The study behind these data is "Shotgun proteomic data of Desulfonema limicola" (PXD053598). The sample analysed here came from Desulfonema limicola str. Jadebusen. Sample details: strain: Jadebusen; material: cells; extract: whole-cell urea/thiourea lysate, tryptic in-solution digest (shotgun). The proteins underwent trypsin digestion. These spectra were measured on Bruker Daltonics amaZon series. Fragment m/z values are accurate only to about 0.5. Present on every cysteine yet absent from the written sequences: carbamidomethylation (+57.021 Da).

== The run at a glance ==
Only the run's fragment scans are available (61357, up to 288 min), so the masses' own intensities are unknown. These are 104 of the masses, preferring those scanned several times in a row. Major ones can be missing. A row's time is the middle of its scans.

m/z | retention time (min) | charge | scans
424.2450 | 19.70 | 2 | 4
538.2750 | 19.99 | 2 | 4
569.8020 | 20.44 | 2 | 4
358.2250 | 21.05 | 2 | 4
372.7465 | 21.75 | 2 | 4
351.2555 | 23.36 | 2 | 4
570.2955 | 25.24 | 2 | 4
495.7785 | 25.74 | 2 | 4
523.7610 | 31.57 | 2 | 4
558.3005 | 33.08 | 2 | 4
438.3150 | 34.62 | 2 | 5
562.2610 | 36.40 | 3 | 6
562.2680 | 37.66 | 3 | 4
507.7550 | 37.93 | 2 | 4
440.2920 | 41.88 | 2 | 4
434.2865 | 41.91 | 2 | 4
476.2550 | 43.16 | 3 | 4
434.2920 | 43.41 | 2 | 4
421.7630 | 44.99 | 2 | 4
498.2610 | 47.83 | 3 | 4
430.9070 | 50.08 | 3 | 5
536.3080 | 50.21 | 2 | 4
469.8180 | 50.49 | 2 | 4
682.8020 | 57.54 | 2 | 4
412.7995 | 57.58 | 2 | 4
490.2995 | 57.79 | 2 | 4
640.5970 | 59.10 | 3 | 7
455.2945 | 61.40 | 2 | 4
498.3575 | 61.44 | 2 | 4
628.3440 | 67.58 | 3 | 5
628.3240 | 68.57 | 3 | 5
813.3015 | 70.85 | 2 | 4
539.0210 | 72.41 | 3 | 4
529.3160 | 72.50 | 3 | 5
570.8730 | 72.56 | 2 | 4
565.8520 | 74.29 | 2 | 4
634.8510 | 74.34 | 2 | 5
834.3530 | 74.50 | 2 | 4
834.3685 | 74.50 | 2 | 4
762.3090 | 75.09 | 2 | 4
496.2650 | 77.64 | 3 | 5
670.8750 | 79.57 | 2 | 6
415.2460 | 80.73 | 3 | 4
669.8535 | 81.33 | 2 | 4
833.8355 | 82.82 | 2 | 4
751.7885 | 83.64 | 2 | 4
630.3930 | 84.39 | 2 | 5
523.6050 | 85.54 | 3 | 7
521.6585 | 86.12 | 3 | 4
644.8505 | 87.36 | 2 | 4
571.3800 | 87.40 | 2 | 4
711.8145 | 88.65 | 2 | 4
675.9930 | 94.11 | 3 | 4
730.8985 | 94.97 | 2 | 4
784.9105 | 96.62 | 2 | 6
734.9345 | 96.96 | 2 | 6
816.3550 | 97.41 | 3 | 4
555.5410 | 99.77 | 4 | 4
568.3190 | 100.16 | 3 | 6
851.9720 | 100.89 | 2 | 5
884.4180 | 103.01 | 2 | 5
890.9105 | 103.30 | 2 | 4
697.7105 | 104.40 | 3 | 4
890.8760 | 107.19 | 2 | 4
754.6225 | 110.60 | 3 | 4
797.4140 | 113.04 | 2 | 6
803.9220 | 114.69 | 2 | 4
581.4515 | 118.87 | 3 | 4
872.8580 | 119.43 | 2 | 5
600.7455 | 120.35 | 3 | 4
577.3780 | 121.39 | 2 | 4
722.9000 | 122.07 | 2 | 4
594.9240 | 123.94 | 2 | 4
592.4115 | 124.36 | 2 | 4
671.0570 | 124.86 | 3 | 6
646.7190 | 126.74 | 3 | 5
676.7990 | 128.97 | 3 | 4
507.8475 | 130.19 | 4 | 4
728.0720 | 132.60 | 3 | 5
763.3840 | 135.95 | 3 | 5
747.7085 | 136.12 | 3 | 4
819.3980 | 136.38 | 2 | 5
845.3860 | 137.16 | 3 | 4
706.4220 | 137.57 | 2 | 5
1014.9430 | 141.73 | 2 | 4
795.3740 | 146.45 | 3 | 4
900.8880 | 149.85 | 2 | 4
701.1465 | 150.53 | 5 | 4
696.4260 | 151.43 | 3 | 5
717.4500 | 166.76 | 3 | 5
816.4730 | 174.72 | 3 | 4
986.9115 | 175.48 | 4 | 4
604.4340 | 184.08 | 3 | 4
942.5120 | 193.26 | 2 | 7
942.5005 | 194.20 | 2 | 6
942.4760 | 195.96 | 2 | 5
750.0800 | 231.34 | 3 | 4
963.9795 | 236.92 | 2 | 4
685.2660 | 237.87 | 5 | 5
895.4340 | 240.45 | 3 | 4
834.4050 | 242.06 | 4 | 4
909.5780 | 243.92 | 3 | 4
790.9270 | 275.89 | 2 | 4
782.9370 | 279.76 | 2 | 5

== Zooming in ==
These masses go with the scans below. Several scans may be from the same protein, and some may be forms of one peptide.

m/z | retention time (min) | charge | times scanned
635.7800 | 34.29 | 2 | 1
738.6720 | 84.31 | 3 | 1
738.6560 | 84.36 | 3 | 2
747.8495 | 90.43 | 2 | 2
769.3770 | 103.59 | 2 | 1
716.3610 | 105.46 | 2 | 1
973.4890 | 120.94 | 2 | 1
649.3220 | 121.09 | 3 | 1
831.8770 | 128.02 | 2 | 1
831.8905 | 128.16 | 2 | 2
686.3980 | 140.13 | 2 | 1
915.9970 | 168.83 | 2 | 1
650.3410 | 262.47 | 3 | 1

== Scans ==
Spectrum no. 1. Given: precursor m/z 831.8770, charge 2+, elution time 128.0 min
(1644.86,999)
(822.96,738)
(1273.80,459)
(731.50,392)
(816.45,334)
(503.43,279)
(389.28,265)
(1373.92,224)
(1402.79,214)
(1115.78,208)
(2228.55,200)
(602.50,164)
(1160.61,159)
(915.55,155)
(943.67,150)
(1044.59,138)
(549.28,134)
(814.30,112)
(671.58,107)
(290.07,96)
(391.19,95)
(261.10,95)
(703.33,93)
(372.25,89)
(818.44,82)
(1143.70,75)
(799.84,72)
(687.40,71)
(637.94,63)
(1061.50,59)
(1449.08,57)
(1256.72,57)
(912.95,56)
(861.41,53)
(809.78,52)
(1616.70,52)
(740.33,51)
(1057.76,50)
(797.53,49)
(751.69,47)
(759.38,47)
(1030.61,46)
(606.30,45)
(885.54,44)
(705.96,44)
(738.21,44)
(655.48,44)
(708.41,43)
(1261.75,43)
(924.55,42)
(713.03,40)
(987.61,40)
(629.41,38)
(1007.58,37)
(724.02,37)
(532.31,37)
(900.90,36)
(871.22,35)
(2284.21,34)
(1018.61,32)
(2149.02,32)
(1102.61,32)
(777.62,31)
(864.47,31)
Peak annotations:
ion	m/z
y3 +GGK	261.10
y5 +LE	503.43
y6 +V	602.50
y7 +E	731.50
y9 +IV	943.67
y10 +N	1057.76
y12++ +CG	637.94
y13 +V	1373.92
y13++	687.40
b2 +CE	290.07
b3 +V	389.28
b4 +C	549.28
b5 +G	606.30
b9	1061.50
b10 +V	1160.61
b11 +L	1273.80
b12 +E	1402.79
b4-NH3	532.31
b6-NH3	703.33
b7-NH3	816.45
b8-NH3	915.55
b9-NH3	1044.59
b10-NH3	1143.70
y4-H2O or b3-NH3	372.25
precursor-H2O++	822.96
Candidate: CEVCGNIVEVLEGGK (99%)
From: Desulfoferrodoxin (dfx, A0A975B5G4)

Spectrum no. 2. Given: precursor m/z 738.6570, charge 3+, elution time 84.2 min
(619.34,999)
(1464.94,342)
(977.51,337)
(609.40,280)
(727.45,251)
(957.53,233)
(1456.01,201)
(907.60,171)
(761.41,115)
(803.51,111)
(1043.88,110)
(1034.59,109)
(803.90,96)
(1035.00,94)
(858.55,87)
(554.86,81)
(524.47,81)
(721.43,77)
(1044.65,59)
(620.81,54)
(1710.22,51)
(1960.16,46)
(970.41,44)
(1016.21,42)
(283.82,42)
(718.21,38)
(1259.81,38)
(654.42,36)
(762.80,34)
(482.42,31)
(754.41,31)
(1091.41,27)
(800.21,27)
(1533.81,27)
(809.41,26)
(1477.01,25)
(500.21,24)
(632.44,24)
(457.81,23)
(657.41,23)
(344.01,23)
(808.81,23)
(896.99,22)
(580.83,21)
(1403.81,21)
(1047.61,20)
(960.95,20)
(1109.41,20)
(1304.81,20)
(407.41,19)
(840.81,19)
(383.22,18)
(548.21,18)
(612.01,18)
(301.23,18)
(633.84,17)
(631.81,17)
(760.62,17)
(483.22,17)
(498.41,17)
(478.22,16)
Peak annotations:
ion	m/z
y5	609.40
y9++	554.86
y10++ +E	619.34
y12++ +TD	727.45
y14++ +FD	858.55
y15++ +V	907.60
y16++ +V	957.53
y18++ +GD	1043.88
b3 +KGD	301.23
b7	761.41
b9 +TD	977.51
b14++	803.51
b17++ +TTM	970.41
b5-NH3	482.42
b18++ or y18-H2O++	1034.59
Candidate: KGDVVFDTDERPMDTTMEK (99%)
From: Acetyl-CoA acetyltransferase (dnl_51930, A0A975BCR7)

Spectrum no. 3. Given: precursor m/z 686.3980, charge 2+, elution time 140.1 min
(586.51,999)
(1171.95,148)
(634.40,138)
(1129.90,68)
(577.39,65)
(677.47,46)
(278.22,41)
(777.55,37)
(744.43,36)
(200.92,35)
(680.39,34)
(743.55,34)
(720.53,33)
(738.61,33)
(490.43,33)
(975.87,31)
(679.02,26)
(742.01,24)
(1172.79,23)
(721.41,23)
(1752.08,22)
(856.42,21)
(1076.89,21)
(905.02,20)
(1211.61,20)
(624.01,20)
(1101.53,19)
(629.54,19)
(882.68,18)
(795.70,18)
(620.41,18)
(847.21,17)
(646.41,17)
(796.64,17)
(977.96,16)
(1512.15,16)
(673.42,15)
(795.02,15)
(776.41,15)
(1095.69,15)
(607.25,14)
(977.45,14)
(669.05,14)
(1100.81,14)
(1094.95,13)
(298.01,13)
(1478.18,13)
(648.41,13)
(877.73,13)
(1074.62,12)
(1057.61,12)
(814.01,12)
Peak annotations:
ion	m/z
y2 +MK	278.22
y4 +IV	490.43
y5 +S	577.39
y6 +G	634.40
y9 +VEL	975.87
y11 +PV	1171.95
y11++	586.51
b7	738.61
b7-H2O	720.53
b8-H2O	777.55
b11-H2O	1076.89
precursor-H2O++	677.47
y11 M+1	1172.79
Candidate: TVPVVELGSIVMK (99%)
From: Acetyl-CoA acetyltransferase (dnl_51930, A0A975BCR7)

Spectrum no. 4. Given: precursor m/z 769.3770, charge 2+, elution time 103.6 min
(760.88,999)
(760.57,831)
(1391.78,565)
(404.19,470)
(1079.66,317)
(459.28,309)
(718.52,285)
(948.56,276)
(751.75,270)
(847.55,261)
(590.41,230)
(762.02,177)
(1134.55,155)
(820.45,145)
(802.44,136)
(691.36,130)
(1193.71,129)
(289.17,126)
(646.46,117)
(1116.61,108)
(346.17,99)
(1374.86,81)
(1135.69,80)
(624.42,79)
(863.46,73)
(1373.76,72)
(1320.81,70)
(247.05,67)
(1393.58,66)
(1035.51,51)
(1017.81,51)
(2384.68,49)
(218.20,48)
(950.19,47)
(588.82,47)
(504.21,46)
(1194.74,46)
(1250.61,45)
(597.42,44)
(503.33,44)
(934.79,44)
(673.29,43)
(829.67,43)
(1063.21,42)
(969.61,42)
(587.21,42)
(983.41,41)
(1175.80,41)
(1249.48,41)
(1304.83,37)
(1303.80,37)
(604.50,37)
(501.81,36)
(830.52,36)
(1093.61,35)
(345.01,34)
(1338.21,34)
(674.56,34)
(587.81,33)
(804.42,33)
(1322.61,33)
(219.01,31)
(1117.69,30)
Peak annotations:
ion	m/z
y2 +AK	218.20
y3 +A	289.17
y4 +D	404.19
y5 +V	503.33
y6 +T	604.50
y7 +N	718.52
y8 +E	847.55
y9 +T	948.56
y10 +M	1079.66
y12++ +VL	646.46
b2 +DM	247.05
b3 +V	346.17
b4 +L	459.28
b5 +M	590.41
b6 +T	691.36
b7 +E	820.45
b9 +NT	1035.51
b10 +V	1134.55
b11 +D	1249.48
b12 +A	1320.81
b13 +A	1391.78
y8-H2O	829.67
y11-NH3	1175.80
b6-H2O	673.29
b7-H2O	802.44
b10-H2O	1116.61
b12-NH3	1303.80
b13-H2O	1373.76
b13-NH3	1374.86
precursor-H2O++	760.57
b10 M+1	1135.69
b12-NH3 M+1	1304.83
Candidate: DMVLMTENTVDAAK (99%)
From: Desulfoferrodoxin (dfx, A0A975B5G4)

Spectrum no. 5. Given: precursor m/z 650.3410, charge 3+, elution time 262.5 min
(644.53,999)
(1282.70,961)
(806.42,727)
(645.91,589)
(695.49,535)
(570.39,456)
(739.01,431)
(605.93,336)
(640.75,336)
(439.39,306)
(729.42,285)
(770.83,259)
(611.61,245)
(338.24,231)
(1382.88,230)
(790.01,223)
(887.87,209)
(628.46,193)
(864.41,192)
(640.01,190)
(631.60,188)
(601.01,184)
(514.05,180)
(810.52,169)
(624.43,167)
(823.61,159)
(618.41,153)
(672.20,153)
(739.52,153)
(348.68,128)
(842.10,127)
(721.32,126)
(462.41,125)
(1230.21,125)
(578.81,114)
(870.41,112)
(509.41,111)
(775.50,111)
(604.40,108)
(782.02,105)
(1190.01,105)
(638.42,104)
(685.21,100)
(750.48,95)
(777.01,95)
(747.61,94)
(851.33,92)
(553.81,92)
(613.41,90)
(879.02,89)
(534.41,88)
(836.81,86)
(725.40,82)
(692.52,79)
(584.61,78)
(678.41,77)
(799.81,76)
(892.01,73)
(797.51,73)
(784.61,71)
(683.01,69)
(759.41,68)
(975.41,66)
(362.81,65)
Peak annotations:
ion	m/z
y2 +YR	338.24
y3 +T	439.39
y5 +GQ	624.43
y6 +D	739.52
y7 +A	810.52
y8++ +I	462.41
y11++ +IEI	640.01
b6	784.61
b8++ +EI	514.05
b9++ +I	570.39
b10++ +A	605.93
b12 +DG	1382.88
b14++ +QT	806.42
y13-H2O++	759.41
b12-H2O++	683.01
b14-H2O++	797.51
b15-H2O++	879.02
precursor-H2O+++	644.53
Candidate: HYIAWIEIIADGQTYR (99%)
From: Desulfoferrodoxin (dfx, A0A975B5G4)

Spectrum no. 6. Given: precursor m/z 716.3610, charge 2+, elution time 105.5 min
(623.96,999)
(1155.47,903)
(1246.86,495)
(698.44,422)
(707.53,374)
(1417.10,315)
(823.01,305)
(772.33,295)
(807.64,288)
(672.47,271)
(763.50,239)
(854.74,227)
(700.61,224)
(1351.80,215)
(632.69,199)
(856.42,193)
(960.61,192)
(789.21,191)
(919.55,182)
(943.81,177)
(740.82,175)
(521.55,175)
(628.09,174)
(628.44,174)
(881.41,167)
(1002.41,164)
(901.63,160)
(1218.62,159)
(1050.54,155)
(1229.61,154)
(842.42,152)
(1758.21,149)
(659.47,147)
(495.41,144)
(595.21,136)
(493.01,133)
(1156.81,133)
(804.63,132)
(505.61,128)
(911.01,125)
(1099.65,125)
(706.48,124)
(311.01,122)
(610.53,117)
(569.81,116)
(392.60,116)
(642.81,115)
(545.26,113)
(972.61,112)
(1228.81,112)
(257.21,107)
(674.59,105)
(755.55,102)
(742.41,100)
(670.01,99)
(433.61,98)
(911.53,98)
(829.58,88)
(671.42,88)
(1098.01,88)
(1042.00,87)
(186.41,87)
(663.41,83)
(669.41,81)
Peak annotations:
ion	m/z
y3 +MNK	392.60
y4 +E	521.55
y7 +LLG	804.63
y8 +D	919.55
y9 +M	1050.54
y11 +PV	1246.86
y11++	623.96
b2 +GK	186.41
b6	628.44
b8 +LL	854.74
b9 +G	911.53
y8-H2O	901.63
y11-H2O	1228.81
b5-H2O	495.41
b6-H2O	610.53
precursor-H2O++	707.53
Candidate: GKPVMDLLGEMNK (75%)
From: 3-methylmercaptopropionyl-CoA dehydrogenase (acdA3, A0A975BA48), if the peptide is right

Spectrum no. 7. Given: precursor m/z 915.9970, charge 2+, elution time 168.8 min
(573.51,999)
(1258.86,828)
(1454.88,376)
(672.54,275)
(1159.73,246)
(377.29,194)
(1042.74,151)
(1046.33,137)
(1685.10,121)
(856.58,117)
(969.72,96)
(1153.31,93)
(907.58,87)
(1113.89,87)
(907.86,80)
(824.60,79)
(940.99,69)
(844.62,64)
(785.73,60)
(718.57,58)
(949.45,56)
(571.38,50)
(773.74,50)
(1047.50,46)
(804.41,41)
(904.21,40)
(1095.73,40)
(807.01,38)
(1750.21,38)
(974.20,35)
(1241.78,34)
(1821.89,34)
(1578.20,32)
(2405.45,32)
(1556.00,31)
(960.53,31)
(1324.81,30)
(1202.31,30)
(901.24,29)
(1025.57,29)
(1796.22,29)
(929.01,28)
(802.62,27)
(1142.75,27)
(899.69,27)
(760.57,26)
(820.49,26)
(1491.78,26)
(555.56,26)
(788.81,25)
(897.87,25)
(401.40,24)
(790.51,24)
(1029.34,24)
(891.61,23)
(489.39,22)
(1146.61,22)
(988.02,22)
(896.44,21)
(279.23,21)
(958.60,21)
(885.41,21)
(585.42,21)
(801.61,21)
Peak annotations:
ion	m/z
y3 +VMK	377.29
y5 +PV	573.51
y6 +V	672.54
y7 +I	785.73
y9 +QE	1042.74
y10 +A	1113.89
y14++	773.74
b4	401.40
b6 +GI	571.38
b7 +F	718.57
b10 +AQE	1046.33
b11 +I	1159.73
b12 +V	1258.86
b14 +PV	1454.88
b16 +VM	1685.10
y5-H2O	555.56
y9-NH3	1025.57
y10-H2O	1095.73
b9-H2O	899.69
b11-NH3	1142.75
b12-NH3	1241.78
b10 M+1	1047.50
Candidate: AITDGIFAQEIVPVVMK (99%)
From: Acetyl-CoA acetyltransferase (dnl_51930, A0A975BCR7)

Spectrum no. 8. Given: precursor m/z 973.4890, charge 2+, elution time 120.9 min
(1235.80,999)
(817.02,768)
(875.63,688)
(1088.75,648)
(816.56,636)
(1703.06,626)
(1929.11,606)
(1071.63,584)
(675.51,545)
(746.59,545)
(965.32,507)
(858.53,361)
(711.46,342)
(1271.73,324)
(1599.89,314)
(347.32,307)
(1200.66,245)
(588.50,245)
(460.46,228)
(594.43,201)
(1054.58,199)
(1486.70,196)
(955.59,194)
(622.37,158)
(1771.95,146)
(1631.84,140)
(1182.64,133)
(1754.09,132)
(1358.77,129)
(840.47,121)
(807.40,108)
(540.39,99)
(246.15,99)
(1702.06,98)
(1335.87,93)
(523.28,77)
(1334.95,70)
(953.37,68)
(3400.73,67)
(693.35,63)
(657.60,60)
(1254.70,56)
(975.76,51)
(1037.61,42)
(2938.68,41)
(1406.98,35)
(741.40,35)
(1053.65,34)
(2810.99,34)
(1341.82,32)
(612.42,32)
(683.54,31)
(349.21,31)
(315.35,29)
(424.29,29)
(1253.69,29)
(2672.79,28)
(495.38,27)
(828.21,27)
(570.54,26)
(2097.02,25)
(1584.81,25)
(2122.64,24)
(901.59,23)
Peak annotations:
ion	m/z
y2 +AR	246.15
y3 +T	347.32
y4 +I	460.46
y5 +Q	588.50
y6 +S	675.51
y7 +A	746.59
y8 +E	875.63
y10 +NV	1088.75
y11 +F	1235.80
y12 +V	1334.95
y15 +PEA	1631.84
y15++	816.56
y16 +A	1703.06
b4	315.35
b7 +PEA	612.42
b8 +V	711.46
b9 +F	858.53
b11 +NV	1071.63
b12 +E	1200.66
b13 +A	1271.73
b14 +S	1358.77
b15 +Q	1486.70
b16 +I	1599.89
b18 +TA	1771.95
y5-H2O	570.54
y6-H2O	657.60
y15-H2O++	807.40
b6-H2O	523.28
b7-H2O	594.43
b8-H2O	693.35
b9-H2O	840.47
b10-NH3	955.59
b11-H2O	1053.65
b11-NH3	1054.58
b12-H2O	1182.64
b13-H2O	1253.69
b13-NH3	1254.70
b14-NH3	1341.82
b18-H2O	1754.09
a8	683.54
Candidate: AGDAPEAVFNVEASQITAR (99%)
From: Desulfoferrodoxin (dfx, A0A975B5G4)

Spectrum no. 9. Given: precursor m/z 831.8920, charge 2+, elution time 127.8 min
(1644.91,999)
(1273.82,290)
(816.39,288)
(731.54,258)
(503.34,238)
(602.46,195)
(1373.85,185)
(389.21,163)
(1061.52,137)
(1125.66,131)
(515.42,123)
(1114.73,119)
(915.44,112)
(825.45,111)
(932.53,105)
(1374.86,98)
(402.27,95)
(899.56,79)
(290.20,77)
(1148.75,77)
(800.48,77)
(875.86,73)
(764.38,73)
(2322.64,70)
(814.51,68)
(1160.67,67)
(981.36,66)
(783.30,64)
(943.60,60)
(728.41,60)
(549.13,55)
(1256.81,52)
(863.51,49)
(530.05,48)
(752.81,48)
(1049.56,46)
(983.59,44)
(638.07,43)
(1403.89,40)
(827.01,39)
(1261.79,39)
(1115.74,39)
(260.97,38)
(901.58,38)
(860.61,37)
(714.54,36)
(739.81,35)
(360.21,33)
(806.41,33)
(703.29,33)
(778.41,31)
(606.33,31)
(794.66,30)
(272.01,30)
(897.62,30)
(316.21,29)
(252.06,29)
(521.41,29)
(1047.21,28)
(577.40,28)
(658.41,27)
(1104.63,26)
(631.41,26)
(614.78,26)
Same precursor as scan 1 and at about the same time. Recurring here: scan 1's b10, b11, y5, y6, y7, y9, y12++ and y13.
Peak annotations:
ion	m/z
y5	503.34
y6 +V	602.46
y7 +E	731.54
y9 +IV	943.60
y11 +GN	1114.73
y12++ +C	638.07
y13 +V	1373.85
b2 +CE	290.20
b3 +V	389.21
b5 +CG	606.33
b8 +NIV	932.53
b9 +E	1061.52
b10 +V	1160.67
b11 +L	1273.82
y7-NH3	714.54
b6-NH3	703.29
b7-NH3	816.39
b8-NH3	915.44
a4	521.41
y11 M+1	1115.74
y13 M+1	1374.86
Candidate: CEVCGNIVEVLEGGK (99%)
From: Desulfoferrodoxin (dfx, A0A975B5G4)

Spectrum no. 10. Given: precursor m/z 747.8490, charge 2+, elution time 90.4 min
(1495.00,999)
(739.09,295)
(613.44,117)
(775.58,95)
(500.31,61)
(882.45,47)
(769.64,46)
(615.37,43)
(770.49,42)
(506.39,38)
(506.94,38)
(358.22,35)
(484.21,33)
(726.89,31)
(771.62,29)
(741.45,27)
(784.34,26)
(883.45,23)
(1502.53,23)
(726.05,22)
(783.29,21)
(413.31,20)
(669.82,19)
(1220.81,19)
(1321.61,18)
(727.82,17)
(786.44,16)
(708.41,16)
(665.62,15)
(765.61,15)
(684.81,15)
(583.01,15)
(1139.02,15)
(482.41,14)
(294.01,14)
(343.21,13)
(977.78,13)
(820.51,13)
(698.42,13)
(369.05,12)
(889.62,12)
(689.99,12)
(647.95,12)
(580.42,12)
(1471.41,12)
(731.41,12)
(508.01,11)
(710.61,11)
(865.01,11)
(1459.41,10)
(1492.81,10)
Peak annotations:
ion	m/z
y4	500.31
y5 +L	613.44
y7 +GV	769.64
y9++ +EL	506.39
b4	484.21
b7 +ELG	783.29
precursor-H2O++	739.09
Candidate: (-17.03)-QEQDELGVLSHTR (99%)
From: Acetyl-CoA acetyltransferase (dnl_51930, A0A975BCR7)

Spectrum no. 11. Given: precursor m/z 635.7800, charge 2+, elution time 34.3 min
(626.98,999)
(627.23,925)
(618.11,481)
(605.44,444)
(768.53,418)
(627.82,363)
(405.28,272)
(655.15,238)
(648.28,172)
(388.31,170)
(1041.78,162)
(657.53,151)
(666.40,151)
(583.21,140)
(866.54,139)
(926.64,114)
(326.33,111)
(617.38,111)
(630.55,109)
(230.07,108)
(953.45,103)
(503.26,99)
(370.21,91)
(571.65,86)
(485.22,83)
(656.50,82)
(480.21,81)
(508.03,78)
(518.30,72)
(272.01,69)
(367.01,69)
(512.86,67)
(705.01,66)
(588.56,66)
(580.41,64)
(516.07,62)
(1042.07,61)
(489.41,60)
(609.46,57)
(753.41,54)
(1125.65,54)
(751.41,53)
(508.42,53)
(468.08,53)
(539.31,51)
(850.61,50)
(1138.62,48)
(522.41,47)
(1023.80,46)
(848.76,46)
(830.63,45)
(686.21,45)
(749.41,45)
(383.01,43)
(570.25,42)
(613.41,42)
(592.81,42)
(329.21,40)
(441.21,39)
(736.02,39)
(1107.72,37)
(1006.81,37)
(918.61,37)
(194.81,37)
Peak annotations:
ion	m/z
y4	405.28
y5 +I	518.30
y6 +S	605.44
y7 +Y	768.53
y9 +GT	926.64
y10 +D	1041.78
b2 +ND	230.07
b5 +DGT	503.26
b6 +Y	666.40
b7 +S	753.41
b8 +I	866.54
b9 +S	953.45
y4-NH3	388.31
y7-NH3	751.41
y11-H2O	1138.62
b5-H2O	485.22
b6-H2O	648.28
precursor-H2O++	626.98
Candidate: NDDGTYSISGNK (99%)
From: 3-methylmercaptopropionyl-CoA dehydrogenase (acdA3, A0A975BA48)

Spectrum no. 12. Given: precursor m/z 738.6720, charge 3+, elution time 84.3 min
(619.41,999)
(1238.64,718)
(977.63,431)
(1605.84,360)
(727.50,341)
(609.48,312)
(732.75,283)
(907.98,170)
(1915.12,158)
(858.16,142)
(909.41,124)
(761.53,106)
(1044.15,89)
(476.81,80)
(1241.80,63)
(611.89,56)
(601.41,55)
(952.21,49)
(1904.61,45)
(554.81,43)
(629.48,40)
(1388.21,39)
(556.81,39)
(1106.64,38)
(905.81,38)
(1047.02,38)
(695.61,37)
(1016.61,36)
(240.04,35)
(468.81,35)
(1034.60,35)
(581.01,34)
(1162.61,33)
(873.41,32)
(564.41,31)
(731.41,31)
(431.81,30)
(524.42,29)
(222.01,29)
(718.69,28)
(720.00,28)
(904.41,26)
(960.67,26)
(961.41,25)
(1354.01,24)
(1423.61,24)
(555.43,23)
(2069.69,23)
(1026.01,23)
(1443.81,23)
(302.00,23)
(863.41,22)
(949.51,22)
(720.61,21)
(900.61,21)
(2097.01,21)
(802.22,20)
The same precursor as scan 2 and at about the same time. Recurring here: that scan's b7, b9, y5, y9++, y10++, y12++, y14++ and y15++.
Peak annotations:
ion	m/z
y5	609.48
y8++ +PMD	476.81
y9++ +R	554.81
y10++ +E	619.41
y12++ +TD	727.50
y14++ +FD	858.16
y15++ +V	907.98
b7	761.53
b8++ +T	431.81
b9 +D	977.63
b10 +E	1106.64
b14	1605.84
b16++ +TT	904.41
b6-NH3	629.48
precursor-H2O+++	732.75
Candidate: KGDVVFDTDERPMDTTMEK (99%)
From: Acetyl-CoA acetyltransferase (dnl_51930, A0A975BCR7)

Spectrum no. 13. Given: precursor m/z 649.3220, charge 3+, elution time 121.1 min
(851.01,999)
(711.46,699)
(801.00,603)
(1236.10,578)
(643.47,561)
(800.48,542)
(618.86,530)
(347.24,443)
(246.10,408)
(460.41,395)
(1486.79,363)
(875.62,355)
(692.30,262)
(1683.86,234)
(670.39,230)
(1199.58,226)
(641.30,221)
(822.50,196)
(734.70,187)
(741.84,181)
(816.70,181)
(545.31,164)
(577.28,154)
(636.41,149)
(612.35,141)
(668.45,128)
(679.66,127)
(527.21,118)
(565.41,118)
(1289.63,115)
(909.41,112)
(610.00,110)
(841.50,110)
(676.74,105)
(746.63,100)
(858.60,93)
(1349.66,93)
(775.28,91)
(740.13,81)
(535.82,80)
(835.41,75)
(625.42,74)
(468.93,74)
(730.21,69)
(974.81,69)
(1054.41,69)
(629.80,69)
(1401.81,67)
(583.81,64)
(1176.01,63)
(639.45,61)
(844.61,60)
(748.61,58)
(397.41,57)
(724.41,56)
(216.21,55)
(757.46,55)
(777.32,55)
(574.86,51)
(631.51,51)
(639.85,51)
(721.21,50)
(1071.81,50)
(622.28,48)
The same neutral mass as scan 8, at another charge and at about the same time. Recurring here: that scan's b9, b15, y2, y3, y4, y7, y8 and y15++.
Peak annotations:
ion	m/z
y2 +AR	246.10
y3 +T	347.24
y4 +I	460.41
y7 +ASQ	746.63
y8 +E	875.62
y9 +V	974.81
y15++	816.70
y17++ +DA	909.41
b7	612.35
b8 +V	711.46
b9 +F	858.60
b13++	636.41
b15 +SQ	1486.79
b16++ +I	800.48
b17++ +T	851.01
b17-NH3	1683.86
a3	216.21
y10-H2O++ or b11++	535.82
precursor-H2O+++	643.47
Candidate: AGDAPEAVFNVEASQITAR (99%)
From: Desulfoferrodoxin (dfx, A0A975B5G4)

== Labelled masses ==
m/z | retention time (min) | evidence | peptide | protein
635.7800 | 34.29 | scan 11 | NDDGTYSISGNK | acdA3
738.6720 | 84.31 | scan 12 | KGDVVFDTDERPMDTTMEK | Acetyl-CoA acetyltransferase (A0A975BCR7)
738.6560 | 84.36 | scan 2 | KGDVVFDTDERPMDTTMEK | Acetyl-CoA acetyltransferase (A0A975BCR7)
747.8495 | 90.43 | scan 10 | (-17.03)-QEQDELGVLSHTR | Acetyl-CoA acetyltransferase (A0A975BCR7)
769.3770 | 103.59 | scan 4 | DMVLMTENTVDAAK | dfx
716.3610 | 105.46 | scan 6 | GKPVMDLLGEMNK (uncertain) | acdA3, if the peptide is right
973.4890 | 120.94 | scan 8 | AGDAPEAVFNVEASQITAR | dfx
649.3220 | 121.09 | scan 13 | AGDAPEAVFNVEASQITAR | dfx
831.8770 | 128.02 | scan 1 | CEVCGNIVEVLEGGK | dfx
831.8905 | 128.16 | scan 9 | CEVCGNIVEVLEGGK | dfx
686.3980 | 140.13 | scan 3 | TVPVVELGSIVMK | Acetyl-CoA acetyltransferase (A0A975BCR7)
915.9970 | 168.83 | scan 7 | AITDGIFAQEIVPVVMK | Acetyl-CoA acetyltransferase (A0A975BCR7)
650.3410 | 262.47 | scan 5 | HYIAWIEIIADGQTYR | dfx

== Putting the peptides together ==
- Scans 1, 4, 5, 8, 9 and 13: 4 peptides of Desulfoferrodoxin (dfx, A0A975B5G4). These scans cover residues 10-24, 33-46, 75-90 and 95-113 of its 124 residues.
- Scans 2, 3, 7, 10 and 12: 4 peptides of Acetyl-CoA acetyltransferase (dnl_51930, A0A975BCR7). These scans cover residues 23-35, 211-223, 227-243 and 246-264 of its 429 residues.